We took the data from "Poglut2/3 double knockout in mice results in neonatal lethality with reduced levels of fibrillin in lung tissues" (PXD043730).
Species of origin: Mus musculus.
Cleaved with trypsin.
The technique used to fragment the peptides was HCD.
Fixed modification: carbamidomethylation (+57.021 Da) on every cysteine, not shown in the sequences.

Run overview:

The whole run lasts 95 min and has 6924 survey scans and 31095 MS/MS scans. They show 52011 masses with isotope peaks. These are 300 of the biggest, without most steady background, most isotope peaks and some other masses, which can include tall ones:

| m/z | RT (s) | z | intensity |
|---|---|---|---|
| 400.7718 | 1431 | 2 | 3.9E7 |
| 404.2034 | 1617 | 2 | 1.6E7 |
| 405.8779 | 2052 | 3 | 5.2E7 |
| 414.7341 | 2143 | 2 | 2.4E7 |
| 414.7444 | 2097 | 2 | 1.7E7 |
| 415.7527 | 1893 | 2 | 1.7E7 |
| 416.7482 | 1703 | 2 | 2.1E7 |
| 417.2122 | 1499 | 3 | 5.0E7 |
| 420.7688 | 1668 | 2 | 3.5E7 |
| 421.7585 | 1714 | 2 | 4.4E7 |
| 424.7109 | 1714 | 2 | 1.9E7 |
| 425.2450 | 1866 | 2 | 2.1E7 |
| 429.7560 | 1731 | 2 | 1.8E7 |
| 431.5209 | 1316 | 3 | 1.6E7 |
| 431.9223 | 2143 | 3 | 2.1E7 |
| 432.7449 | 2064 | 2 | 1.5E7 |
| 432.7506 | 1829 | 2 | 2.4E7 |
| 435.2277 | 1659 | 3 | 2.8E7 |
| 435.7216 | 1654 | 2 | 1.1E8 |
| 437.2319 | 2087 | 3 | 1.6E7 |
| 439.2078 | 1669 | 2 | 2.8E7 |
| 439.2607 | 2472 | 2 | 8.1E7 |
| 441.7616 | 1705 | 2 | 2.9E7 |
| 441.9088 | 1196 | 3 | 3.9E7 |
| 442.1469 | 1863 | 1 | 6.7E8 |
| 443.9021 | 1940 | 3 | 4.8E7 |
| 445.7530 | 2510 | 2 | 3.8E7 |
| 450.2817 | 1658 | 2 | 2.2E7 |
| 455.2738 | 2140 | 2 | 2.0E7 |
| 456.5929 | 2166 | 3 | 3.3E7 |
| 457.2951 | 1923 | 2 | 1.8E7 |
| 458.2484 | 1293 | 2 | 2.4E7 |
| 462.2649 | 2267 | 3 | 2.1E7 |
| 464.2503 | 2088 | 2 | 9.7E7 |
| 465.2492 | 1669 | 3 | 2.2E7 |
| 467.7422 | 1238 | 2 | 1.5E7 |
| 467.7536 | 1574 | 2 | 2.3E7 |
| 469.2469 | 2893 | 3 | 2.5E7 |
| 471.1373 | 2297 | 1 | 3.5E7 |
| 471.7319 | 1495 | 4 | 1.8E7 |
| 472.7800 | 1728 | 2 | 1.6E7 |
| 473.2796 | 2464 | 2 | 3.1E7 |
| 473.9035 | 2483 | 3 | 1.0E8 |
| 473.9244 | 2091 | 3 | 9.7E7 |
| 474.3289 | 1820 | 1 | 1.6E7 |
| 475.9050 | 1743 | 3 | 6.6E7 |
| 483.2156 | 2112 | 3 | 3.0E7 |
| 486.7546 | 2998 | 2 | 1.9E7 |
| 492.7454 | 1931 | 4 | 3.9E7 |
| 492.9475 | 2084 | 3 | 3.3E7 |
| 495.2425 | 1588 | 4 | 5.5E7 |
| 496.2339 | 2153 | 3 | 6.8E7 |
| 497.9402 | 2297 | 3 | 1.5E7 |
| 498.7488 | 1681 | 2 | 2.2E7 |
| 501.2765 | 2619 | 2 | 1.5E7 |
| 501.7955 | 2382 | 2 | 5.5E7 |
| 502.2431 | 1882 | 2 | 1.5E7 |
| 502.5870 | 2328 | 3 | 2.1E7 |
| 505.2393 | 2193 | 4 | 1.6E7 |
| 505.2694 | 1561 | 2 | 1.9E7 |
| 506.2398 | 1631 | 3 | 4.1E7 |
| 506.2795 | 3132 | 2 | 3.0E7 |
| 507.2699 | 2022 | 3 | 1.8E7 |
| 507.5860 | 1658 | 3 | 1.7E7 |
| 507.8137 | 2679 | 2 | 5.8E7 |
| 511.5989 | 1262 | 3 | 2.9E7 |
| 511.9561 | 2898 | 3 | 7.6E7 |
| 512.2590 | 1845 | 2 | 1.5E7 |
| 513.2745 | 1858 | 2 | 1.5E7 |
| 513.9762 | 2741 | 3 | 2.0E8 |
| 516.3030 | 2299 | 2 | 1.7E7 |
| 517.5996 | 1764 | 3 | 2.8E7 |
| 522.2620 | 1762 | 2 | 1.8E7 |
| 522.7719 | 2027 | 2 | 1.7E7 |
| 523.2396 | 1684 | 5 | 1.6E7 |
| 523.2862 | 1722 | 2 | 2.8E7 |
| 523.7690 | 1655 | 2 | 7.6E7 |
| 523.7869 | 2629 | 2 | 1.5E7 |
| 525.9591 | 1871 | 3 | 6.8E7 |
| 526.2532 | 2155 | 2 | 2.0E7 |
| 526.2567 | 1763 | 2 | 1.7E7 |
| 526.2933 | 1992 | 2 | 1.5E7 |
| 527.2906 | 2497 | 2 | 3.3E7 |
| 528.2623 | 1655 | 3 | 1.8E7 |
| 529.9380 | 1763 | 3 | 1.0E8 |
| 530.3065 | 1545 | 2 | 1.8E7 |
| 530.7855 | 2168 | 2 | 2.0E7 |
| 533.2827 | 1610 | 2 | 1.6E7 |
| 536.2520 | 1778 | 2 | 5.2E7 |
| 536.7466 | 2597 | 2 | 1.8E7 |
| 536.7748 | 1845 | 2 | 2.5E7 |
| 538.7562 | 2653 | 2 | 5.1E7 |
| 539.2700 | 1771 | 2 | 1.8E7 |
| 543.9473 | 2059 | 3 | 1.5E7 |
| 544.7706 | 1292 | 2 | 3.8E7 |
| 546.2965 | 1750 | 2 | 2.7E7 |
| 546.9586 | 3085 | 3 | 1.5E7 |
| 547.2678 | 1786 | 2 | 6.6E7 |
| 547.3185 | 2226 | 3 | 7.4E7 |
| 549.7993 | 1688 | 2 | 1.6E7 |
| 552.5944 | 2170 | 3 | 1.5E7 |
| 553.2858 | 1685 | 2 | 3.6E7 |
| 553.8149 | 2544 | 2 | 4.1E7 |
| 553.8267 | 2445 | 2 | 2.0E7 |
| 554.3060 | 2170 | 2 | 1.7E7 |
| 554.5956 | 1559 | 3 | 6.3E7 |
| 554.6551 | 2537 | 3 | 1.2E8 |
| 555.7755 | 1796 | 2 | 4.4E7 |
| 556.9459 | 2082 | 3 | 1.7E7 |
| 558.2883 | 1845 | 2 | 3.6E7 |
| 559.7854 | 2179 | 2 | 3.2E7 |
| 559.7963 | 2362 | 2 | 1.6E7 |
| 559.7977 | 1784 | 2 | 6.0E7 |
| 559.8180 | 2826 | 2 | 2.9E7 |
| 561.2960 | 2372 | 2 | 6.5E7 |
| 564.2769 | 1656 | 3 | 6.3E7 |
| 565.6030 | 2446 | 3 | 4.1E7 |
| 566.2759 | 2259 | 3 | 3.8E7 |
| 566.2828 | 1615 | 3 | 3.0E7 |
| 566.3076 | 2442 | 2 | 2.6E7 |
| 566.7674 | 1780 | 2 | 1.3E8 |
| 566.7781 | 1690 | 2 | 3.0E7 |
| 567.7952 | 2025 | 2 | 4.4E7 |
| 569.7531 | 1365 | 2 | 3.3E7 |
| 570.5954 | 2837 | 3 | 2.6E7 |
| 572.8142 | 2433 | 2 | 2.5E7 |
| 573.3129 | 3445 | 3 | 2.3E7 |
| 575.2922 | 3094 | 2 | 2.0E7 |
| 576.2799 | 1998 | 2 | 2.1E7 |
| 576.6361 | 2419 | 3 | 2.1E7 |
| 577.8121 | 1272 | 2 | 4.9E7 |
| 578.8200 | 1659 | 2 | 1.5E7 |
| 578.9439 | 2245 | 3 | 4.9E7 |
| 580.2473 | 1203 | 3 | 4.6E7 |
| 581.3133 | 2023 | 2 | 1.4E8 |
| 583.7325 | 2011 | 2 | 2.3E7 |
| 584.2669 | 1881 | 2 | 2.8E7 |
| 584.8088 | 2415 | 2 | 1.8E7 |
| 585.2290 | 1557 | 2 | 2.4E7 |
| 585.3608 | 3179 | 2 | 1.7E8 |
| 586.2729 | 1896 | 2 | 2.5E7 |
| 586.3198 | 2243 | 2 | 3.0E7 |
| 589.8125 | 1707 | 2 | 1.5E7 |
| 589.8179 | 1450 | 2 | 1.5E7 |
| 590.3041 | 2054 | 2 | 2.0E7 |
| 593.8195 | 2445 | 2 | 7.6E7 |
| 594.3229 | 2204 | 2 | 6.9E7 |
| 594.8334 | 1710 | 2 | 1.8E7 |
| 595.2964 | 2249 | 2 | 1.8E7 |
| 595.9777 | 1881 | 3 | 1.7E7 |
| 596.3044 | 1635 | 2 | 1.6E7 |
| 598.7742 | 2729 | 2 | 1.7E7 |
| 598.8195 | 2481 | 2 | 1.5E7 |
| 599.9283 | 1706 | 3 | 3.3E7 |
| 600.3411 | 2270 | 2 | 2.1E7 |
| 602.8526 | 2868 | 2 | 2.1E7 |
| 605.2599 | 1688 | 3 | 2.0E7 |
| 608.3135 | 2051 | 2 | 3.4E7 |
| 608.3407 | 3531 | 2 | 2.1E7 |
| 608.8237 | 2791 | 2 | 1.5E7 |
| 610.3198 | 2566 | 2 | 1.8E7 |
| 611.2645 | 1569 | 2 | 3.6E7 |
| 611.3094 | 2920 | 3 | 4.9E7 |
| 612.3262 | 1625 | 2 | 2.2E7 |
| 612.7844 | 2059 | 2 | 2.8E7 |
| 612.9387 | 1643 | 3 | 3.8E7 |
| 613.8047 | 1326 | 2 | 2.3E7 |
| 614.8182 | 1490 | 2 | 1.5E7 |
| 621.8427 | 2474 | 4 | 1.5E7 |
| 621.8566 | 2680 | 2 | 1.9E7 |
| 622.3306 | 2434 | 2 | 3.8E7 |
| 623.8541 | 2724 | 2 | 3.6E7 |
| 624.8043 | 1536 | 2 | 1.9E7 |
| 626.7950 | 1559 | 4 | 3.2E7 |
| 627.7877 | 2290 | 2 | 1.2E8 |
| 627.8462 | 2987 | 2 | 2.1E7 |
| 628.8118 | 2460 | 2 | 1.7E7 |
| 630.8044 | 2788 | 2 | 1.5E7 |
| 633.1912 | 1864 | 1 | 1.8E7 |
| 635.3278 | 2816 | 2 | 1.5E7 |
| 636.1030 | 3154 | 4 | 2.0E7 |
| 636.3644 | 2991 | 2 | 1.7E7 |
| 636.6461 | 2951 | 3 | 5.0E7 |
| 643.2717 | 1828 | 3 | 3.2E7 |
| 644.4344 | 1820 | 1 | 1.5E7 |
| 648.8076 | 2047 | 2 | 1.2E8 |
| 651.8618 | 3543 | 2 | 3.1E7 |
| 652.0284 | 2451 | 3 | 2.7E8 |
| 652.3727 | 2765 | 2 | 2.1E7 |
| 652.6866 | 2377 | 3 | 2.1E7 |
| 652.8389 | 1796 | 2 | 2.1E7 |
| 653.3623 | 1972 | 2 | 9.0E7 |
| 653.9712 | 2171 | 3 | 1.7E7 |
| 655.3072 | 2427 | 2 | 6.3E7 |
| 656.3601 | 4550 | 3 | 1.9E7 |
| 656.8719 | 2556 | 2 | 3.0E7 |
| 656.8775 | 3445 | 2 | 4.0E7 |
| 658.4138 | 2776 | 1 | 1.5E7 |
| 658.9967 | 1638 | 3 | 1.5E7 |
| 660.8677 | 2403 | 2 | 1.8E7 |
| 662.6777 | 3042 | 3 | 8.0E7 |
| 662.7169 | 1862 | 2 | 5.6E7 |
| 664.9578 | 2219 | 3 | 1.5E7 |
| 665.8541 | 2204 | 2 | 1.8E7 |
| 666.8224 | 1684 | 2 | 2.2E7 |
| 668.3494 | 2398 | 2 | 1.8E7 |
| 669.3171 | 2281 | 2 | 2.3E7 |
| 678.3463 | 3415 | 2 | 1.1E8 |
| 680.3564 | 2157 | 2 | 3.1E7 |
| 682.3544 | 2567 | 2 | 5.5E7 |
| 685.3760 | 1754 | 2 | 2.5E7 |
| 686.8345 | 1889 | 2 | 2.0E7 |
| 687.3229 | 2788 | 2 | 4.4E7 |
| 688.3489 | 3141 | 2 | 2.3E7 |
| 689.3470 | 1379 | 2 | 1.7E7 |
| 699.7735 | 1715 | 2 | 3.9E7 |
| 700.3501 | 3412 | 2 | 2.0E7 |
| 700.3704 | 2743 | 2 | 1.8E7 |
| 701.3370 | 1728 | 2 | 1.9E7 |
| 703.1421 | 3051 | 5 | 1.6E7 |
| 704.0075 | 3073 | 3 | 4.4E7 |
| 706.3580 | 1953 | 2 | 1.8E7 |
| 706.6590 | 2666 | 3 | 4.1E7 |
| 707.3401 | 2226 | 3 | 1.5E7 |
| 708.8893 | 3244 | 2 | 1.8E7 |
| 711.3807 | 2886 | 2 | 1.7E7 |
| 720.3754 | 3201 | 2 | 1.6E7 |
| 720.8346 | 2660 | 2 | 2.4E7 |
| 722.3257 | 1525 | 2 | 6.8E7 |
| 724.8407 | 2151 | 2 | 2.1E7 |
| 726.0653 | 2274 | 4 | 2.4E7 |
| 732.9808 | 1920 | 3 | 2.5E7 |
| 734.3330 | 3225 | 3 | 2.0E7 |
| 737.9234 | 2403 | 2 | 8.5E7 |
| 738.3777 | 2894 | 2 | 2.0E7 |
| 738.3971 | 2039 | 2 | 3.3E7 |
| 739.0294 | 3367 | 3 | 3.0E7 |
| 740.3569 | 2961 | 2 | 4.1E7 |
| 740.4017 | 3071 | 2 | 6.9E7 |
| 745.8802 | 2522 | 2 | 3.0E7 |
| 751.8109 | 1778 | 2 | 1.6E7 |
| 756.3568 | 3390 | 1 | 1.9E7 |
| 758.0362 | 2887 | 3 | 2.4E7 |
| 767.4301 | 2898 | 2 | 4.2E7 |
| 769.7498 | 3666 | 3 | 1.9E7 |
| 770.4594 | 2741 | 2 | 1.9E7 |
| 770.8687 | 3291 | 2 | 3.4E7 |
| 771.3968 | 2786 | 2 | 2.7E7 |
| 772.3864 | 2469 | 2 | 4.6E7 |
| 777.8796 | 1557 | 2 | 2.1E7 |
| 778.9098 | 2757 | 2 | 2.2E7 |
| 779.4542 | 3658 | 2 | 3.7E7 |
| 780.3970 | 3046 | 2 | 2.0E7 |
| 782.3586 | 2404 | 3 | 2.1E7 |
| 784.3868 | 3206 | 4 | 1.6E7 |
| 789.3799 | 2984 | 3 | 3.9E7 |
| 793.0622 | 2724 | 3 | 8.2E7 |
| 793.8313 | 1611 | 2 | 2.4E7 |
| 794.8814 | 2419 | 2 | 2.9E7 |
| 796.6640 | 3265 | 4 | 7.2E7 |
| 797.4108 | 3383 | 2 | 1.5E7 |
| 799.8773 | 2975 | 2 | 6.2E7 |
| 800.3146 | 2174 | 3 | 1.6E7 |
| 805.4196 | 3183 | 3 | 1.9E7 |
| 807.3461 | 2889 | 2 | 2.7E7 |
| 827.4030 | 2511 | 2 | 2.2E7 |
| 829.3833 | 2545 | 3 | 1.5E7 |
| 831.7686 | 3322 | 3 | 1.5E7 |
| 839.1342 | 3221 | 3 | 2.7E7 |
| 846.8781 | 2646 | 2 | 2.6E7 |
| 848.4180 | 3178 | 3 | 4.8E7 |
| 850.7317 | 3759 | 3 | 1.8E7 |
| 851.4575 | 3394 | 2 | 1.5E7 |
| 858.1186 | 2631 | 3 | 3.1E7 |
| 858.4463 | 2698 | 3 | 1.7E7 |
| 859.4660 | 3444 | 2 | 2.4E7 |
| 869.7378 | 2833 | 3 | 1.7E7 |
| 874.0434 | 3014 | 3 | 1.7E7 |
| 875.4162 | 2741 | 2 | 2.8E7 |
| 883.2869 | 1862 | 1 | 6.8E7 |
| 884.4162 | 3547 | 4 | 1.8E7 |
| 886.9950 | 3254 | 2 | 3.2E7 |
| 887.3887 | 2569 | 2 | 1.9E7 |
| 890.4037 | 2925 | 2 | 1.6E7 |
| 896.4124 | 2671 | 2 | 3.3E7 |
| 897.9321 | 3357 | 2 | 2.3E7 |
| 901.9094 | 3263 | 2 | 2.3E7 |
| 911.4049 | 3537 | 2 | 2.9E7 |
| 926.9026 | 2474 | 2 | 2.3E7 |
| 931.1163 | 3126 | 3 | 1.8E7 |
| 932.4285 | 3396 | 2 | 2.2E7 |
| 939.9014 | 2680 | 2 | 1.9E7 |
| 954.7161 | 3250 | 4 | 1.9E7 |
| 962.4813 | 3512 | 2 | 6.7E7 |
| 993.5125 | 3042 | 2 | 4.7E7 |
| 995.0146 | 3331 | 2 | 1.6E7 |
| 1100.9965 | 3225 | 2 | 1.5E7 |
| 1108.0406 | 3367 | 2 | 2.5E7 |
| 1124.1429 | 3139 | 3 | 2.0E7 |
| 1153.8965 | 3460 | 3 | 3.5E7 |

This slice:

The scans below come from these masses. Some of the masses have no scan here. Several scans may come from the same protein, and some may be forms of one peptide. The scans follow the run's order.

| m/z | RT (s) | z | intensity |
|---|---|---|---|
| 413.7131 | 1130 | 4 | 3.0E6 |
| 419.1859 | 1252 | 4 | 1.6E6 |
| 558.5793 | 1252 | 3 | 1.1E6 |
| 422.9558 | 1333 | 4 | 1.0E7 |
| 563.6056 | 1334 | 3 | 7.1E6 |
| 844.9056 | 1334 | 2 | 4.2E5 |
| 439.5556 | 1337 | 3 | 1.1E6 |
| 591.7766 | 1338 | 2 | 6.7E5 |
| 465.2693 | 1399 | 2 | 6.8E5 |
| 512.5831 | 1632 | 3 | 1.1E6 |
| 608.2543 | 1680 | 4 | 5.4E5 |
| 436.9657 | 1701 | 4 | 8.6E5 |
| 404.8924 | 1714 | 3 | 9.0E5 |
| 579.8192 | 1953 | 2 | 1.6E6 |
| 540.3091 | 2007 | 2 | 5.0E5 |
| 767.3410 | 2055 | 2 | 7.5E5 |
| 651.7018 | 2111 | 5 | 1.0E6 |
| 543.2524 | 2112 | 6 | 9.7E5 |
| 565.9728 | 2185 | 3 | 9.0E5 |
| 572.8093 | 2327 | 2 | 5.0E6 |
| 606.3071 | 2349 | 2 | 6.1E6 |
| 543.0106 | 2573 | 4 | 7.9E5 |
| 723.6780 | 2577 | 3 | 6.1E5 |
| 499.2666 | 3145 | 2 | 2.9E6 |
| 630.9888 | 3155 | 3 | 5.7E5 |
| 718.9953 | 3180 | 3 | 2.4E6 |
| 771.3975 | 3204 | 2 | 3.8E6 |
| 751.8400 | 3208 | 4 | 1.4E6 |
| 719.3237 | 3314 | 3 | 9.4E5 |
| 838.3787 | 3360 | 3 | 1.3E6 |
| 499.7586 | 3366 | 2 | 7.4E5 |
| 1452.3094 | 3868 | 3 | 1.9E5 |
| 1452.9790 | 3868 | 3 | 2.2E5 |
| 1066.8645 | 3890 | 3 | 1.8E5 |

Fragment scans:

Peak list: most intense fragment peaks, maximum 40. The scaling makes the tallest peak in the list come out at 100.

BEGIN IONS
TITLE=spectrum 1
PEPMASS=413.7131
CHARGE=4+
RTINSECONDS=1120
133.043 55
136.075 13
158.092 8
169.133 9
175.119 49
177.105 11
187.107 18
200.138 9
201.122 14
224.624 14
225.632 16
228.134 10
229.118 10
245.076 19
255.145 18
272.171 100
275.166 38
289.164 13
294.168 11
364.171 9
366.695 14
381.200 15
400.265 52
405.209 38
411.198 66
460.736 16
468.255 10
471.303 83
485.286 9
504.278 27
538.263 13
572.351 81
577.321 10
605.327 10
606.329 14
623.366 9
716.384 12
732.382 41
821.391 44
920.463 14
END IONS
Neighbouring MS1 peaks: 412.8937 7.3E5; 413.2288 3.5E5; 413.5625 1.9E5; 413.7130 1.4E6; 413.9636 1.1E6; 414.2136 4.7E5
ID: unidentified

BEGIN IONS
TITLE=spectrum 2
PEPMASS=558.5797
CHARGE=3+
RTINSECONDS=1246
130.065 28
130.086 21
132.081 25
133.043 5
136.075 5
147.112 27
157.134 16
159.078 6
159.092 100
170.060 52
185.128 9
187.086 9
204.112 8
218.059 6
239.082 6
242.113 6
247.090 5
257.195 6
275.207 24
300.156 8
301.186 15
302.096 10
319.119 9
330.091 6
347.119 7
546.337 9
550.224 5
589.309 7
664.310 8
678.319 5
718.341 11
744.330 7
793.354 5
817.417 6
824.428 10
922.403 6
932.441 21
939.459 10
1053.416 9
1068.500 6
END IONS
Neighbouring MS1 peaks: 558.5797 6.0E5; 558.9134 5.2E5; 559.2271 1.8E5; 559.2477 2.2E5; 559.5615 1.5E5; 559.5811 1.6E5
ID: WCGTTEDYDRDKK
Est. probability: 99%
Fragment matches: 130.086 y1-NH3; 133.043 C(cam) immonium; 136.075 Y immonium; 147.112 y1; 159.078 int(GT); 159.092 W immonium; 218.059 int(CG); 257.195 y2-H2O; 275.207 y2; 319.119 a2; 347.119 b2; 546.337 y4; 550.224 int(DYDR); 664.310 y11++; 744.330 y12++; 824.428 y6; 939.459 y7; 1068.500 y8

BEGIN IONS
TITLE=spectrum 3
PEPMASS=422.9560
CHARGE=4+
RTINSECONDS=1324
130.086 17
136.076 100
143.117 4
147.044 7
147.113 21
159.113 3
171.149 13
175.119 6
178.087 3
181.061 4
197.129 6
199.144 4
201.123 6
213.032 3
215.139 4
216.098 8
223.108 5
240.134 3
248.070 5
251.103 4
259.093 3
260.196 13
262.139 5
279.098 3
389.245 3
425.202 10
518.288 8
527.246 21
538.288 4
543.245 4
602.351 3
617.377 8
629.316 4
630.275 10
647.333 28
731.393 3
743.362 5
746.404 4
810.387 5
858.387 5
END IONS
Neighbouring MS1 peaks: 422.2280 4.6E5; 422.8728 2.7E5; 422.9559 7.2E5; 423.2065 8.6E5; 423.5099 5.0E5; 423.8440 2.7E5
ID: YSQKEDKYEEEIK
Est. probability: 99%
Fragment matches: 130.086 y1-NH3; 136.076 Y immonium; 147.113 y1; 216.098 int(SQ); 223.108 a2; 251.103 b2; 259.093 int(EE); 260.196 y2; 629.316 y5-H2O; 810.387 y6

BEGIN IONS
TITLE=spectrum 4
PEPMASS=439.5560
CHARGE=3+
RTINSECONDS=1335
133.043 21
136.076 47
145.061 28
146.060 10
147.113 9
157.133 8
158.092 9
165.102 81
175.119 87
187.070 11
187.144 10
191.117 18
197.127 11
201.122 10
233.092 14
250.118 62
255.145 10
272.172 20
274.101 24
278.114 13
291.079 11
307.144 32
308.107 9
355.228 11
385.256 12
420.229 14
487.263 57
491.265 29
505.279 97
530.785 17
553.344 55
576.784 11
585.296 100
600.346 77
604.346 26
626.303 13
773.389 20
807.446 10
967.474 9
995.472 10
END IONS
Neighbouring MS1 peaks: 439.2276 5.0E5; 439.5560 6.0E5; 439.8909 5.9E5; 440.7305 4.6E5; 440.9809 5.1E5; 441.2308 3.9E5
ID: FCGNERPAPIR
Est. probability: 95%
Fragment matches: 133.043 C(cam) immonium; 158.092 y1-NH3; 175.119 y1; 308.107 b2; 355.228 y6++; 385.256 y3; 505.279 y9++; 553.344 y5; 576.784 y10-NH3++; 585.296 y10++

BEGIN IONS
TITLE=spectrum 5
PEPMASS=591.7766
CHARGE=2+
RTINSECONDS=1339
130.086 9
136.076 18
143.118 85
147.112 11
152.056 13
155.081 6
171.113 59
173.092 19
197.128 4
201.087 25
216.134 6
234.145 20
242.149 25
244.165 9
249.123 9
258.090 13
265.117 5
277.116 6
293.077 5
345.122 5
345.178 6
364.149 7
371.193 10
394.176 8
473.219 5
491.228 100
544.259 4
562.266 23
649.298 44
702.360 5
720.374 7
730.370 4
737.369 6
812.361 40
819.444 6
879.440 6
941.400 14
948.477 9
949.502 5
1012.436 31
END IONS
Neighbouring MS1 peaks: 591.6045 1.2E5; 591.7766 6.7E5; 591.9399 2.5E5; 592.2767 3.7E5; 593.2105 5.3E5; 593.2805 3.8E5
ID: not identified

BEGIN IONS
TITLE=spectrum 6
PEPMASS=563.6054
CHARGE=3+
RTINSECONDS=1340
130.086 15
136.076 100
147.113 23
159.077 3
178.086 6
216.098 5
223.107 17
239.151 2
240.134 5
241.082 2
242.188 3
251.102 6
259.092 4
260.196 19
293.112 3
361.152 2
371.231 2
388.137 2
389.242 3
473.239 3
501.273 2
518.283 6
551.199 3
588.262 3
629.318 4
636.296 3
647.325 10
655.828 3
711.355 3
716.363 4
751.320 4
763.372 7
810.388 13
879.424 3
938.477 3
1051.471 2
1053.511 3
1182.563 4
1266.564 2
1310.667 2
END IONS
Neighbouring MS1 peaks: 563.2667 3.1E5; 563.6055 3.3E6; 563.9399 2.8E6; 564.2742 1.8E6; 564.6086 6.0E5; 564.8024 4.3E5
Same neutral mass as scan 3, at another charge and at about the same time. The peaks in common include that scan's b2, y1, y2 and y6.
ID: YSQKEDKYEEEIK
Est. probability: 99%
Fragment matches: 130.086 y1-NH3; 136.076 Y immonium; 147.113 y1; 216.098 int(SQ); 223.107 a2; 241.082 int(EE-H2O); 242.188 y2-H2O; 251.102 b2; 259.092 int(EE); 260.196 y2; 293.112 int(YE); 361.152 b3-H2O; 371.231 y3-H2O; 388.137 int(EEE); 389.242 y3; 473.239 int(SQKE); 518.283 y4; 551.199 int(YEEE); 629.318 y5-H2O; 636.296 b5; 647.325 y5; 655.828 y10++; 751.320 b6; 763.372 y12++; 810.388 y6; 879.424 b7; 938.477 y7; 1053.511 y8; 1182.563 y9

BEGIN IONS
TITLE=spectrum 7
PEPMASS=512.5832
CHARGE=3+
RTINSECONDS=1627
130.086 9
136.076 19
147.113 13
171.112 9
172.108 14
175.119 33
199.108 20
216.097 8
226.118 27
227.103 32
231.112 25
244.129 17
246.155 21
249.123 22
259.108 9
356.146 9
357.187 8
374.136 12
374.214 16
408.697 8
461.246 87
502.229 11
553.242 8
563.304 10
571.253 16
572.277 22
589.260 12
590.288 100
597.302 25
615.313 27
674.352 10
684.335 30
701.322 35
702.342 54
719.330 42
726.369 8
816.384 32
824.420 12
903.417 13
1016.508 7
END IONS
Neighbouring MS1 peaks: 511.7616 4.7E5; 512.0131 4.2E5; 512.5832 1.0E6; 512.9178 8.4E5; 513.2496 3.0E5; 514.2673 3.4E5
ID: EFDKLSPEESQAR
Est. probability: 99%
Fragment matches: 175.119 y1; 199.108 int(PE-CO); 216.097 int(SQ); 227.103 int(PE); 244.129 int(DK); 246.155 y2; 249.123 a2; 259.108 b2-H2O; 356.146 int(PEE); 357.187 y3-NH3; 374.136 b3-H2O; 374.214 y3; 408.697 y7++; 461.246 y4; 502.229 b4-H2O; 572.277 y5-H2O; 590.288 y5; 615.313 b5-H2O; 701.322 y6-H2O; 702.342 b6-H2O; 719.330 y6; 816.384 y7; 903.417 y8; 1016.508 y9

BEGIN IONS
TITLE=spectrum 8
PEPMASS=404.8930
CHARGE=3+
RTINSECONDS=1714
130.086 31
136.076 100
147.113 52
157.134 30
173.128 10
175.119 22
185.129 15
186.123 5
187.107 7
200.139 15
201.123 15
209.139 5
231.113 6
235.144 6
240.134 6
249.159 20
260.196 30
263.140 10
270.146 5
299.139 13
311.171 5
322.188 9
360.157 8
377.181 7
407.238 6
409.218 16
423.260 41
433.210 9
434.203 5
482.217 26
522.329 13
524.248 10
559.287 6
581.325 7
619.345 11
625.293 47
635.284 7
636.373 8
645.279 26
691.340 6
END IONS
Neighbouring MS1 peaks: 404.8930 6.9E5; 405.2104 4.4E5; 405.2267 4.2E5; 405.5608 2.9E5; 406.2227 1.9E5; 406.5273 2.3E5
ID: AKEFTNVYIK
Est. probability: 99%
Fragment matches: 130.086 y1-NH3; 136.076 Y immonium; 147.113 y1; 200.139 b2; 235.144 int(VY-CO); 260.196 y2; 263.140 int(VY); 311.171 b3-H2O; 377.181 int(NVY); 423.260 y3; 522.329 y4; 559.287 b5-H2O; 619.345 y5-NH3; 636.373 y5; 691.340 b6

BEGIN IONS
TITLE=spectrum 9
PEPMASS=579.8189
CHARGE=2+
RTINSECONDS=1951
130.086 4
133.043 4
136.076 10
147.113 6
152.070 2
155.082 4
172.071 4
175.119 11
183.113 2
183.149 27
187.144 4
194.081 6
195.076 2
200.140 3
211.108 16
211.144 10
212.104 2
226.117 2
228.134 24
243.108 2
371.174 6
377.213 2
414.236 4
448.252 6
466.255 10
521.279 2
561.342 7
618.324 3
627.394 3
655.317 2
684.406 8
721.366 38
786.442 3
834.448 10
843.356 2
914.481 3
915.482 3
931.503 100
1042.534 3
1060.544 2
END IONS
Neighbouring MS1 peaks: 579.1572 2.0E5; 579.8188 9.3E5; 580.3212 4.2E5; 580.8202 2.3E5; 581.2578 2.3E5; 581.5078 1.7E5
ID: VQPICLATTR
Est. probability: 99%
Fragment matches: 133.043 C(cam) immonium; 175.119 y1; 183.149 int(PI-CO); 200.140 a2; 211.108 b2-NH3; 211.144 int(PI); 226.117 int(QP); 228.134 b2; 371.174 int(PIC); 377.213 y3; 448.252 y4; 466.255 y8++; 521.279 y9-H2O++; 721.366 y6; 834.448 y7; 914.481 y8-NH3; 915.482 y8-NH3 13C; 931.503 y8; 1042.534 y9-NH3

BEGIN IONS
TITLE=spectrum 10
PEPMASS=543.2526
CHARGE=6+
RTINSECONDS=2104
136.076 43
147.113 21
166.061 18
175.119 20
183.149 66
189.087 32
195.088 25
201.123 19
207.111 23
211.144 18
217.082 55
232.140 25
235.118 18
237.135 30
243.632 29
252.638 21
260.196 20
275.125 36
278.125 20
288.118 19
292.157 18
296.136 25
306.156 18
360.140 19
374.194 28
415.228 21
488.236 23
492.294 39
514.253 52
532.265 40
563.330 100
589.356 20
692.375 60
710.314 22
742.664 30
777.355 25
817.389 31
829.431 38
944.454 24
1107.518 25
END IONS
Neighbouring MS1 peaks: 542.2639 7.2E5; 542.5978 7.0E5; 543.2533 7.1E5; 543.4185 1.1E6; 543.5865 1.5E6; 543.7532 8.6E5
ID: VHHGTPLSEAPHDDAHGNFQYDHEAFLGR
Est. probability: 99%
Fragment matches: 136.076 Y immonium; 175.119 y1; 183.149 int(PL-CO); 189.087 int(SE-CO); 195.088 int(HG); 201.123 int(LS); 211.144 int(PL); 217.082 int(SE); 232.140 y2; 235.118 int(PH); 237.135 b2; 275.125 int(HH); 278.125 int(HGT-H2O); 288.118 int(SEA); 296.136 int(HGT); 306.156 b6-H2O++; 374.194 b3; 492.294 y4; 514.253 b5-H2O; 532.265 b5; 563.330 y5; 692.375 y6; 710.314 y18+++; 742.664 y19+++; 777.355 y13++; 829.431 b8; 944.454 y8; 1107.518 y9

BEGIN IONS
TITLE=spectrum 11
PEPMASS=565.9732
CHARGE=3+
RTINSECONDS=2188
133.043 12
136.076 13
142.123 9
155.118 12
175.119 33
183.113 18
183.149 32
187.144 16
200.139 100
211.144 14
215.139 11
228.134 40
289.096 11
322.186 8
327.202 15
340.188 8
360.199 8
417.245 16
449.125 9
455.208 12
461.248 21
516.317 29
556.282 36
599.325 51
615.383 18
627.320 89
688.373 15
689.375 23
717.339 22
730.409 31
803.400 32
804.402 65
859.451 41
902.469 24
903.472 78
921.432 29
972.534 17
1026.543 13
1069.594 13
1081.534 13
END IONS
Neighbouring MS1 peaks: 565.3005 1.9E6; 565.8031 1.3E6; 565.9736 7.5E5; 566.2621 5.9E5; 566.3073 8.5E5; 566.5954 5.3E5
ID: SLSIEIGHEVKNQNK
Est. probability: 50%
Fragment matches: 183.113 b2-H2O; 730.409 y6; 859.451 y7

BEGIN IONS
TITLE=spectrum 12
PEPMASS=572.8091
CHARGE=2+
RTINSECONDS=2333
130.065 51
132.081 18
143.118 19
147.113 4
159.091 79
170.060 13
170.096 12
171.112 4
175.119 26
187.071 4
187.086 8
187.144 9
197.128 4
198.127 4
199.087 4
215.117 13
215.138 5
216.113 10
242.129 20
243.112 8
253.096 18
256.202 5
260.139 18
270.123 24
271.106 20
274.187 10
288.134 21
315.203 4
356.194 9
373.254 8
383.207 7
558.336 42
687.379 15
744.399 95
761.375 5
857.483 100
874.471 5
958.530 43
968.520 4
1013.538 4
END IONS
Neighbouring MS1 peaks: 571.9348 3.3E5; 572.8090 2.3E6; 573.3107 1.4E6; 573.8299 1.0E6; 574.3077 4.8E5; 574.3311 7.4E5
ID: WTLGEGQVVR
Est. probability: 99%
Fragment matches: 143.118 int(LG-CO); 159.091 W immonium; 171.112 int(LG); 175.119 y1; 187.071 int(GE); 187.144 int(TL-CO); 197.128 int(TL-H2O); 215.138 int(TL); 260.139 a2; 270.123 b2-H2O; 274.187 y2; 288.134 b2; 373.254 y3; 383.207 b3-H2O; 558.336 y5; 687.379 y6; 744.399 y7; 857.483 y8; 958.530 y9

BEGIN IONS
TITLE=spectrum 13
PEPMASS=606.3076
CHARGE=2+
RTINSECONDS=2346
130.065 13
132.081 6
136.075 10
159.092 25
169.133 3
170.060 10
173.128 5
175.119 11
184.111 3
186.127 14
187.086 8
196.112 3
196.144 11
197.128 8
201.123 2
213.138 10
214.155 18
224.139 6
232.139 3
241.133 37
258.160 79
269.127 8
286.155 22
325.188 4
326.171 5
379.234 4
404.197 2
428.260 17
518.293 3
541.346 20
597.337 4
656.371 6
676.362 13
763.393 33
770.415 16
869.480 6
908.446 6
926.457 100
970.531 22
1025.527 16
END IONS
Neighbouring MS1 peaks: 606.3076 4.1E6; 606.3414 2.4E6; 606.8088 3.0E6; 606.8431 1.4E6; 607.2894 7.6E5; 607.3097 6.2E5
ID: WVYSASTLER
Est. probability: 99%
Fragment matches: 136.075 Y immonium; 159.092 W immonium; 175.119 y1; 258.160 a2; 286.155 b2; 518.293 y4; 676.362 y6; 763.393 y7; 908.446 b8; 926.457 y8; 1025.527 y9

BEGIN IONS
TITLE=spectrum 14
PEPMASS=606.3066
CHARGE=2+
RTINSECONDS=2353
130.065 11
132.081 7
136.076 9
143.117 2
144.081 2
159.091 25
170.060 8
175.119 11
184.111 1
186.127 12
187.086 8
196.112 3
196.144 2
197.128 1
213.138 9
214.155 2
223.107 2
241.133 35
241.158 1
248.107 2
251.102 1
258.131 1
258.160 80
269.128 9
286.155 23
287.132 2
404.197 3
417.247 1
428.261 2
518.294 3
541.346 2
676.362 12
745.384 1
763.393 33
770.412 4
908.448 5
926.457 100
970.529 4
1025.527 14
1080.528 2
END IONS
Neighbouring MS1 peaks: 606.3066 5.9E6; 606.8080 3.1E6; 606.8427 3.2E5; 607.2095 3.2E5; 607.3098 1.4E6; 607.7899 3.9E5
The same precursor as scan 13 and at about the same time. The peaks in common include scan 13's b2, b8, y1, y4, y6, y7, y8 and y9.
ID: WVYSASTLER
Est. probability: 99%
Fragment matches: 136.076 Y immonium; 159.091 W immonium; 175.119 y1; 223.107 int(YS-CO); 251.102 int(YS); 258.160 a2; 286.155 b2; 287.132 y2-NH3; 417.247 y3; 518.294 y4; 676.362 y6; 745.384 y7-H2O; 763.393 y7; 908.448 b8; 926.457 y8; 1025.527 y9

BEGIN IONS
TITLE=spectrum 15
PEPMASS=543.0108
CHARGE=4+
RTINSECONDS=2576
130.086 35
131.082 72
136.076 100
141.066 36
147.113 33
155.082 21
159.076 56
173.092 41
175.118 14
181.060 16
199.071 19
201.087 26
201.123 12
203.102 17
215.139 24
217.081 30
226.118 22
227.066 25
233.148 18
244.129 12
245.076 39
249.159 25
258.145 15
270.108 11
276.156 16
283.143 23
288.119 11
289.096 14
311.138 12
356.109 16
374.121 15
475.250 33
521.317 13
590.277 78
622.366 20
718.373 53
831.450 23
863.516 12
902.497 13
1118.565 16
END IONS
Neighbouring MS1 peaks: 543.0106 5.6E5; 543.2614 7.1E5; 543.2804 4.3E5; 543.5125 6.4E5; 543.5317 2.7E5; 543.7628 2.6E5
ID: GTEDELDKYSEALKDAQEK
Est. probability: 99%
Fragment matches: 130.086 y1-NH3; 131.082 a2; 136.076 Y immonium; 141.066 b2-H2O; 147.113 y1; 159.076 b2; 173.092 int(EA-CO); 199.071 int(SE-H2O); 201.087 int(EA); 217.081 int(SE); 227.066 int(ED-H2O); 244.129 int(DK); 245.076 int(ED); 258.145 y2-H2O; 270.108 b3-H2O; 276.156 y2; 288.119 b3; 356.109 int(EDE-H2O); 374.121 int(EDE); 475.250 y4; 590.277 y5; 718.373 y6; 831.450 y7; 902.497 y8; 1118.565 y10

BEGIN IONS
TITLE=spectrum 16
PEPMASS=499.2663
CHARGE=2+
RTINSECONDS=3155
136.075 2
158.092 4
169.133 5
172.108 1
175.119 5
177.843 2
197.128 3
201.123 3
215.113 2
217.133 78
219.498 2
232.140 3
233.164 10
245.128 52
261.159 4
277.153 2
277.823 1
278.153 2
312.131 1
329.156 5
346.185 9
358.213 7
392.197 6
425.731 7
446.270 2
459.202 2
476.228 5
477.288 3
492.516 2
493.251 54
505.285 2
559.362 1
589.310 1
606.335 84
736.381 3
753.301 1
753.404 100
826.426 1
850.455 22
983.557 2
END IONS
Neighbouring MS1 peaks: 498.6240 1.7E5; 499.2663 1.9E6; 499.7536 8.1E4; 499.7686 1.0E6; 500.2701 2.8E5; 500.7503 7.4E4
ID: FPFLFNGR
Est. probability: 99%
Fragment matches: 158.092 y1-NH3; 175.119 y1; 215.113 y2-NH3; 217.133 a2; 232.140 y2; 233.164 int(FL-CO); 245.128 b2; 261.159 int(FL); 329.156 y3-NH3; 346.185 y3; 358.213 int(PFL); 392.197 b3; 425.731 y7++; 476.228 y4-NH3; 477.288 a4; 493.251 y4; 505.285 b4; 589.310 y5-NH3; 606.335 y5; 736.381 y6-NH3; 753.404 y6; 850.455 y7

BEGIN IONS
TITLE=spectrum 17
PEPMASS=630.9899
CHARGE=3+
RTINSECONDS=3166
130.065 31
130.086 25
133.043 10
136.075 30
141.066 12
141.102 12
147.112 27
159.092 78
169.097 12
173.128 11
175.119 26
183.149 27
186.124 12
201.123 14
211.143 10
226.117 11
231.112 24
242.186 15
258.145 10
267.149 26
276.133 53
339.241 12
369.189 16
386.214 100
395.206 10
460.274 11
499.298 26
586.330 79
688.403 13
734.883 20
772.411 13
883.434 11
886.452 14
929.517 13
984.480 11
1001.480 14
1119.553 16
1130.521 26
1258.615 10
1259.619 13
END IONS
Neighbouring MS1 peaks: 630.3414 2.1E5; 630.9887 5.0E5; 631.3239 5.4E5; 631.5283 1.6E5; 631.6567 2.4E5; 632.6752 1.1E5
ID: GAFFPLKEDNWSLPNR
Est. probability: 99%
Fragment matches: 159.092 W immonium; 173.128 int(SL-CO); 175.119 y1; 183.149 int(PL-CO); 201.123 int(SL); 211.143 int(PL); 242.186 int(LK); 258.145 int(KE); 276.133 b3; 339.241 int(PLK); 369.189 y3-NH3; 386.214 y3; 499.298 y4; 586.330 y5; 734.883 y12++; 772.411 y6; 886.452 y7; 1001.480 y8; 1119.553 b10; 1130.521 y9; 1258.615 y10; 1259.619 y10 13C

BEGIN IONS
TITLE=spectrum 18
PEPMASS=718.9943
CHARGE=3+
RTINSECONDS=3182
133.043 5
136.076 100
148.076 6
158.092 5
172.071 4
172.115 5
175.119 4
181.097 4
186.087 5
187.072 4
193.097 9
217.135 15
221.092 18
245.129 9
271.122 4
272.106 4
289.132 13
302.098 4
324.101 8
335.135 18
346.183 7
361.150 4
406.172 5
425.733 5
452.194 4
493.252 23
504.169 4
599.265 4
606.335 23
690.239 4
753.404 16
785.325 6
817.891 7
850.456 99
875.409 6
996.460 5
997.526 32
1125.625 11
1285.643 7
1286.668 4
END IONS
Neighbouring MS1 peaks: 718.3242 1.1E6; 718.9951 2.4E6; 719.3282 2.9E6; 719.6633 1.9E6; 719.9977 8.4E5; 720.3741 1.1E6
Compared with scan 16, this peptide measures about 1157.44 Da heavier. The peaks in common include scan 16's y1, y3, y4, y5, y6, y7 and y7++.
ID: YGNADGEYCKFPFLFNGR
Est. probability: 99%
Fragment matches: 133.043 C(cam) immonium; 136.076 Y immonium; 158.092 y1-NH3; 172.071 int(GN); 175.119 y1; 186.087 int(NA); 187.072 int(AD); 193.097 a2; 217.135 int(FP-CO); 221.092 b2; 245.129 int(FP); 289.132 int(CK); 302.098 int(DGE); 324.101 int(YC); 335.135 b3; 346.183 y3; 406.172 b4; 425.733 y7++; 452.194 int(YCK); 493.252 y4; 504.169 b5-NH3; 599.265 int(YCKF); 606.335 y5; 690.239 b7-NH3; 753.404 y6; 817.891 y13++; 850.456 y7; 875.409 y14++; 996.460 y17++; 997.526 y8; 1125.625 y9; 1285.643 y10

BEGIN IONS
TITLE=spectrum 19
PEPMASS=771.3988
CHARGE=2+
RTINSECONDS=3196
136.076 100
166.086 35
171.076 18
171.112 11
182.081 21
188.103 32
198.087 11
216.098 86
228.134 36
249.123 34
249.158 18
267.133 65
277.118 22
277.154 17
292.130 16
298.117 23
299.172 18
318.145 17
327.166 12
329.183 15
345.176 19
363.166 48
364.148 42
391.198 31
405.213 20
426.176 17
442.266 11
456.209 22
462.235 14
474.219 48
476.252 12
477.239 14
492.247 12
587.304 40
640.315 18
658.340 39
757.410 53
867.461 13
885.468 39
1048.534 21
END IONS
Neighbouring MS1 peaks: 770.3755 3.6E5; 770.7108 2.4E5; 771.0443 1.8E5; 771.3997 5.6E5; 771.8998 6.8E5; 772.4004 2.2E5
ID: TDKELAVQYLNTF
Est. probability: 99%
Fragment matches: 136.076 Y immonium; 166.086 y1; 171.112 int(AV); 188.103 int(NT-CO); 198.087 int(NT-H2O); 216.098 int(NT); 228.134 int(VQ); 249.123 y2-H2O; 249.158 int(YL-CO); 267.133 y2; 277.154 int(YL); 292.130 int(QY); 299.172 int(AVQ); 327.166 b3-H2O; 329.183 int(LNT); 345.176 b3; 363.166 y3-H2O; 364.148 y3-NH3; 391.198 int(VQY); 405.213 int(QYL); 442.266 int(KELA); 456.209 b4-H2O; 462.235 int(AVQY); 474.219 b4; 476.252 y4-H2O; 477.239 y4-NH3; 492.247 int(YLNT); 587.304 b5; 658.340 b6; 757.410 b7; 867.461 b8-H2O; 885.468 b8; 1048.534 b9

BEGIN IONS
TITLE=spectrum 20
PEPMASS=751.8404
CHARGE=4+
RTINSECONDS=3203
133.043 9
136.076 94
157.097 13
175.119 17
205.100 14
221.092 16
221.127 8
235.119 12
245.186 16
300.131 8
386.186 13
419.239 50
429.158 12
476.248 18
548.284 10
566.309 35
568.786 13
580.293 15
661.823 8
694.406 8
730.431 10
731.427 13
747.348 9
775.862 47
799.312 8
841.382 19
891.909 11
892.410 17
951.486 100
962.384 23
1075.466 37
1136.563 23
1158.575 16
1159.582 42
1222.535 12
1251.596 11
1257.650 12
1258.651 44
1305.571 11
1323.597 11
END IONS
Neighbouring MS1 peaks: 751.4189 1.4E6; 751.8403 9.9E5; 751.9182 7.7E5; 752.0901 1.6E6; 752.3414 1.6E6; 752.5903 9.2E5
ID: YGFCPHEALFTMGGNADGQPCKFPFR
Est. probability: 99%
Fragment matches: 133.043 C(cam) immonium; 136.076 Y immonium; 175.119 y1; 221.092 b2; 235.119 int(PH); 300.131 int(GGNA); 386.186 int(PCK); 419.239 y3; 476.248 y7++; 548.284 int(PHEAL); 566.309 y4; 568.786 y9++; 661.823 y11++; 694.406 y5; 747.348 y13++; 775.862 y14++; 841.382 y15++; 891.909 y16++; 892.410 y16++ 13C; 951.486 y7; 962.384 b8; 1075.466 b9; 1136.563 y9; 1222.535 b10; 1251.596 y10; 1305.571 b11-H2O; 1323.597 b11

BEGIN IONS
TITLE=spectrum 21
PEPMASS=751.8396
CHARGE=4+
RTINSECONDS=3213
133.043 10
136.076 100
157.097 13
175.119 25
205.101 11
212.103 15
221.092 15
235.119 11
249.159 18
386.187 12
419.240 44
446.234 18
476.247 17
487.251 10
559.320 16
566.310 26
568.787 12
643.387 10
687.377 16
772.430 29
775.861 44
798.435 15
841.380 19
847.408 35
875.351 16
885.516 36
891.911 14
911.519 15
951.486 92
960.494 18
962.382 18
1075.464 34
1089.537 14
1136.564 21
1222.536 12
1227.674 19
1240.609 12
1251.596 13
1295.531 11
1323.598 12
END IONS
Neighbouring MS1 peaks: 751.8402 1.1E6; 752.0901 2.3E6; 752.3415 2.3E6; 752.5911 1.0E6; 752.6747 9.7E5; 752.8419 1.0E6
The same precursor as scan 20 and at about the same time. Recurring here: that scan's y7, y7++, y9, y9++, y10, y14++, y15++ and y16++.
ID: YGFCPHEALFTMGGNADGQPCKFPFR
Est. probability: 90%
Fragment matches: 133.043 C(cam) immonium; 136.076 Y immonium; 175.119 y1; 221.092 b2; 235.119 int(PH); 386.187 int(PCK); 419.240 y3; 476.247 y7++; 566.310 y4; 568.787 y9++; 775.861 y14++; 841.380 y15++; 891.911 y16++; 951.486 y7; 962.382 b8; 1075.464 b9; 1136.564 y9; 1222.536 b10; 1251.596 y10

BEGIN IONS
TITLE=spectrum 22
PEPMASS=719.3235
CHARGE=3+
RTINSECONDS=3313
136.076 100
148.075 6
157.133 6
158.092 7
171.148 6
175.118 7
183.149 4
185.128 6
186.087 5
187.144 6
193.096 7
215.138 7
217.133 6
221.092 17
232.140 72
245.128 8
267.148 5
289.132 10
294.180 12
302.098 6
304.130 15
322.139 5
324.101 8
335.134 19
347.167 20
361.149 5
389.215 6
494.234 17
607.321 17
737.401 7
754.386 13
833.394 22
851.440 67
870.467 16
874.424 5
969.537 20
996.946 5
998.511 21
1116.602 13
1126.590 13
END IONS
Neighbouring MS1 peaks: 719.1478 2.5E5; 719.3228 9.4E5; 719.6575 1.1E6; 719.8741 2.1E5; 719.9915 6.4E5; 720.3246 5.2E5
Relative to scan 18, the neutral mass is about 0.99 Da heavier. Recurring here: that scan's b2, b3 and y1. Shifted by that mass: scan 18's y3 to 347.167, y4 to 494.234, y5 to 607.321, y6 to 754.386, y7 to 851.440.
ID: YGNADGEYCKFPFLFN(deam)GR
Est. probability: 99%
Fragment matches: 136.076 Y immonium; 158.092 y1-NH3; 175.118 y1; 186.087 int(NA); 193.096 a2; 217.133 int(FP-CO); 221.092 b2; 232.140 y2; 245.128 int(FP); 289.132 int(CK); 302.098 int(DGE); 324.101 int(YC); 335.134 b3; 347.167 y3; 494.234 y4; 607.321 y5; 754.386 y6; 851.440 y7; 996.946 y17++; 998.511 y8

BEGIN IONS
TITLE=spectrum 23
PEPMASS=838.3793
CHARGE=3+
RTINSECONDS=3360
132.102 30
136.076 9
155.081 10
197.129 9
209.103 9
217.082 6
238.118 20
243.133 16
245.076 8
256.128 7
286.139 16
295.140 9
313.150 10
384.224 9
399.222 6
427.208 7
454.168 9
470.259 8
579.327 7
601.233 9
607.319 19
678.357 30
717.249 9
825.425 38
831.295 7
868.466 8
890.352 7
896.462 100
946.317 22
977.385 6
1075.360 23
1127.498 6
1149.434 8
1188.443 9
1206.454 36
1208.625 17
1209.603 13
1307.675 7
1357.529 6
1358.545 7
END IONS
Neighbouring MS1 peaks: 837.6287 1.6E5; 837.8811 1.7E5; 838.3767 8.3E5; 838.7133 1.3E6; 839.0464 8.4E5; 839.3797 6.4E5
ID: DGLLAHAFAPGTGVGGDSHFDDDEL
Est. probability: 99%
Fragment matches: 132.102 y1; 155.081 int(PG); 209.103 int(AH); 217.082 int(DE-CO); 238.118 int(PGT-H2O); 243.133 y2-H2O; 245.076 int(DE); 256.128 int(PGT); 286.139 b3; 313.150 int(PGTG); 399.222 b4; 427.208 int(AHAF); 470.259 b5; 579.327 a6; 607.319 b6; 678.357 b7; 825.425 b8; 868.466 a9; 890.352 y7; 896.462 b9; 977.385 y8; 1149.434 y10; 1188.443 y11-H2O; 1206.454 y11; 1307.675 b14

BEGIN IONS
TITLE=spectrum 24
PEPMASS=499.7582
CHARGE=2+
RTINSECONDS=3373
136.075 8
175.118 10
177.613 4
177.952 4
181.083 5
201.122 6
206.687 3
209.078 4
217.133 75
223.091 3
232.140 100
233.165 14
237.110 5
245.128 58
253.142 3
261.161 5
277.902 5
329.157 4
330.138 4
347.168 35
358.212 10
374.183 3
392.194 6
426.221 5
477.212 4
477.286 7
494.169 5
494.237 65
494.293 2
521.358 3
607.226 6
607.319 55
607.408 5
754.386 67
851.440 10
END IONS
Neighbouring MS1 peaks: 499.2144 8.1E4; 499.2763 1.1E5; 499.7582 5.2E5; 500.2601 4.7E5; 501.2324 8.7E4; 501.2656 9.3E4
Relative to scan 16, the neutral mass is about 0.98 Da heavier. The peaks in common include that scan's b2, b3, y1 and y2. Shifted by that mass: scan 16's y3 to 347.168, y4 to 494.237, y5 to 607.319, y6 to 754.386, y7 to 851.440.
ID: FPFLFN(deam)GR
Est. probability: 99%
Fragment matches: 175.118 y1; 217.133 a2; 232.140 y2; 233.165 int(FL-CO); 245.128 b2; 261.161 int(FL); 329.157 y3-H2O; 330.138 y3-NH3; 347.168 y3; 358.212 int(PFL); 374.183 b3-H2O; 392.194 b3; 426.221 y7++; 477.212 y4-NH3; 494.237 y4; 607.319 y5; 754.386 y6; 851.440 y7

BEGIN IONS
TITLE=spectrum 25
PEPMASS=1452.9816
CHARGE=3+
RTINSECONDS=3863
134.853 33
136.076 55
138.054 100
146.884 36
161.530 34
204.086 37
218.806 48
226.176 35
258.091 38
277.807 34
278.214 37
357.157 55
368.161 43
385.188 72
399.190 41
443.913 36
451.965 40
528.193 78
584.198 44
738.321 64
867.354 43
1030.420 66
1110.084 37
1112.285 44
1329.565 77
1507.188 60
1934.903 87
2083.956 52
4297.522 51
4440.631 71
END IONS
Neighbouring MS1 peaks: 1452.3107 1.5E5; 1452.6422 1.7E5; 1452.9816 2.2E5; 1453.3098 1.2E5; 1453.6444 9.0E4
ID: YGFCPETAMSTVGGNSEGAPCVFPFTFLGNKYESCTSAGR selected as M+3
Est. probability: 60%
Fragment matches: 136.076 Y immonium; 357.157 int(PCV); 368.161 b3; 399.190 int(PETA); 528.193 b4; 738.321 y7; 867.354 y8; 1030.420 y9; 1329.565 y12; 1934.903 y17

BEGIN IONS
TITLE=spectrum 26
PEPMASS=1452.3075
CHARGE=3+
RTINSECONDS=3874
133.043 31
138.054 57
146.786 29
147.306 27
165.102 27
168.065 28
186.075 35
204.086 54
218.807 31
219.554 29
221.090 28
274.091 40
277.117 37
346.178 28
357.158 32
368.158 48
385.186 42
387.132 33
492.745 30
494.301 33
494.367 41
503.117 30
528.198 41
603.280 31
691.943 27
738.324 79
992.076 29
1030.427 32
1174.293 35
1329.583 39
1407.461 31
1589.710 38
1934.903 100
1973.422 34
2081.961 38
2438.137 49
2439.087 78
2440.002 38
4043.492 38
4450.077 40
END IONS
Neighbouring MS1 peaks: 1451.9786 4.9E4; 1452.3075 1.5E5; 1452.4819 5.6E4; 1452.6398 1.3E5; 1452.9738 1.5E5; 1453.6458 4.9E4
ID: YGFCPETAMSTVGGNSEGAPCVFPFTFLGNKYESCTSAGR selected as M+1
Est. probability: 90%
Fragment matches: 133.043 C(cam) immonium; 221.090 b2; 346.178 int(PFT); 357.158 int(PCV); 368.158 b3; 387.132 int(CPE); 528.198 b4; 738.324 y7; 1030.427 y9; 1329.583 y12; 1589.710 y14; 1934.903 y17; 2081.961 y18; 2438.137 y21

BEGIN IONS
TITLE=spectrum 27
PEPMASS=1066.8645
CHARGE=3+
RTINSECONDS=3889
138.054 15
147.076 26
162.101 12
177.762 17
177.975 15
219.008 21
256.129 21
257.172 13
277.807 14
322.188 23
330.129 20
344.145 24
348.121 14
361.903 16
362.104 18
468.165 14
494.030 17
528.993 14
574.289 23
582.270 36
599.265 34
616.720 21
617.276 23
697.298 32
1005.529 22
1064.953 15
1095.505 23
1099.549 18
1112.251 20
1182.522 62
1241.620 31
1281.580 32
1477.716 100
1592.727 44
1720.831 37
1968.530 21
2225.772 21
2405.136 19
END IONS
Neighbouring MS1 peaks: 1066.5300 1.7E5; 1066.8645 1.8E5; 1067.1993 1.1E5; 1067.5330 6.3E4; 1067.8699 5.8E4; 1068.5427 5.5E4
ID: SSVDDLVGIDYSLLKDPVVSNGNLDMEFR selected as M+1
Est. probability: 90%
Fragment matches: 147.076 a2; 256.129 b3-H2O; 322.188 y2; 330.129 int(VDD); 344.145 int(DDL); 582.270 y4; 599.265 b6-H2O; 617.276 b6; 697.298 y5; 1095.505 y9; 1182.522 y10; 1241.620 y22++; 1281.580 y11; 1477.716 b14; 1592.727 y14; 1720.831 b16

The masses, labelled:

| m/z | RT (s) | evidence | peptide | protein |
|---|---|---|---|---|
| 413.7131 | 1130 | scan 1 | unknown | - |
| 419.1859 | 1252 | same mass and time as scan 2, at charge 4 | WCGTTEDYDRDKK | Mmp2 |
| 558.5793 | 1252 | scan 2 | WCGTTEDYDRDKK | Mmp2 |
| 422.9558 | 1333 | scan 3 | YSQKEDKYEEEIK | Tpm1 (or a close relative) |
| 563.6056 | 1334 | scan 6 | YSQKEDKYEEEIK | Tpm1 (or a close relative) |
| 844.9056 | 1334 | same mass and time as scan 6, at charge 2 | YSQKEDKYEEEIK | Tpm1 (or a close relative) |
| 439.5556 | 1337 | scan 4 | FCGNERPAPIR | Pamr1 |
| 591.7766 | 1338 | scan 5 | unknown | - |
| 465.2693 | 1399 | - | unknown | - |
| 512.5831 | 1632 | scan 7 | EFDKLSPEESQAR | Rcn3 |
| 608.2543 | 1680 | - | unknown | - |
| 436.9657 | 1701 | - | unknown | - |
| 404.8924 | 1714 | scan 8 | AKEFTNVYIK | Pabpc1 |
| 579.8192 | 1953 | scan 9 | VQPICLATTR | Pamr1 |
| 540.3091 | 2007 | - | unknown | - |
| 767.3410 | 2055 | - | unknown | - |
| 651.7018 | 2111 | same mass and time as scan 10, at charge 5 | VHHGTPLSEAPHDDAHGNFQYDHEAFLGR | Rcn3 |
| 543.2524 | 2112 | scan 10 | VHHGTPLSEAPHDDAHGNFQYDHEAFLGR | Rcn3 |
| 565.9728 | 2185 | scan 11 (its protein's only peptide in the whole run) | SLSIEIGHEVKNQNK (uncertain) | Bet1, if the peptide is right (rests on one peptide) |
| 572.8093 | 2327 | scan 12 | WTLGEGQVVR | Mmp2 |
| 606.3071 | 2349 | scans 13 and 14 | WVYSASTLER | Mmp2 |
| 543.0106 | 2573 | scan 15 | GTEDELDKYSEALKDAQEK | Tpm1 (or a close relative) |
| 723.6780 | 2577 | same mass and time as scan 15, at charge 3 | GTEDELDKYSEALKDAQEK | Tpm1 (or a close relative) |
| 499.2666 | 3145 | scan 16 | FPFLFNGR | Mmp2 |
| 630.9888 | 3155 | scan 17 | GAFFPLKEDNWSLPNR | Pltp |
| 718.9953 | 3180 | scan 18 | YGNADGEYCKFPFLFNGR | Mmp2 |
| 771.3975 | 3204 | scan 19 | TDKELAVQYLNTF | Mmp2 |
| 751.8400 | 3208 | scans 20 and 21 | YGFCPHEALFTMGGNADGQPCKFPFR | Mmp2 |
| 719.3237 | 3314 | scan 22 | YGNADGEYCKFPFLFN(deam)GR | Mmp2 |
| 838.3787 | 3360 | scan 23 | DGLLAHAFAPGTGVGGDSHFDDDEL | Mmp2 |
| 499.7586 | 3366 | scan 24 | FPFLFN(deam)GR | Mmp2 |
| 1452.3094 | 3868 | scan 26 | YGFCPETAMSTVGGNSEGAPCVFPFTFLGNKYESCTSAGR selected as M+1 | Mmp2 |
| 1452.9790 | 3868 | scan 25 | YGFCPETAMSTVGGNSEGAPCVFPFTFLGNKYESCTSAGR selected as M+3 (uncertain) | Mmp2, if the peptide is right |
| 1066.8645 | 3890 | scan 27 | SSVDDLVGIDYSLLKDPVVSNGNLDMEFR selected as M+1 | Pltp |

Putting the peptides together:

- Scans 2, 12, 13, 14, 16, 18, 19, 20, 21, 22, 23, 24 and 26: 9 peptides of 72 kDa type IV collagenase (Mmp2, P33434). These scans cover residues 45-57, 188-222, 225-242, 271-296, 316-368 and 543-552 of its 662 residues. Scan 25 may belong here too.
- Scans 3, 6 and 15: 2 peptides of Tropomyosin alpha-1 chain (Tpm1, P58771). These scans cover residues 52-70 and 214-226 of its 284 residues. Each could also come from a close relative.
- Scans 4 and 9: 2 peptides of Inactive serine protease PAMR1 (Pamr1, Q8BU25). These scans cover residues 198-208 and 576-585 of its 720 residues.
- Scans 7 and 10: 2 peptides of Reticulocalbin-3 (Rcn3, Q8BH97). These scans cover residues 34-62 and 67-79 of its 328 residues.
- Scans 17 and 27: 2 peptides of Phospholipid transfer protein (Pltp, P55065). These scans cover residues 207-251 of its 493 residues.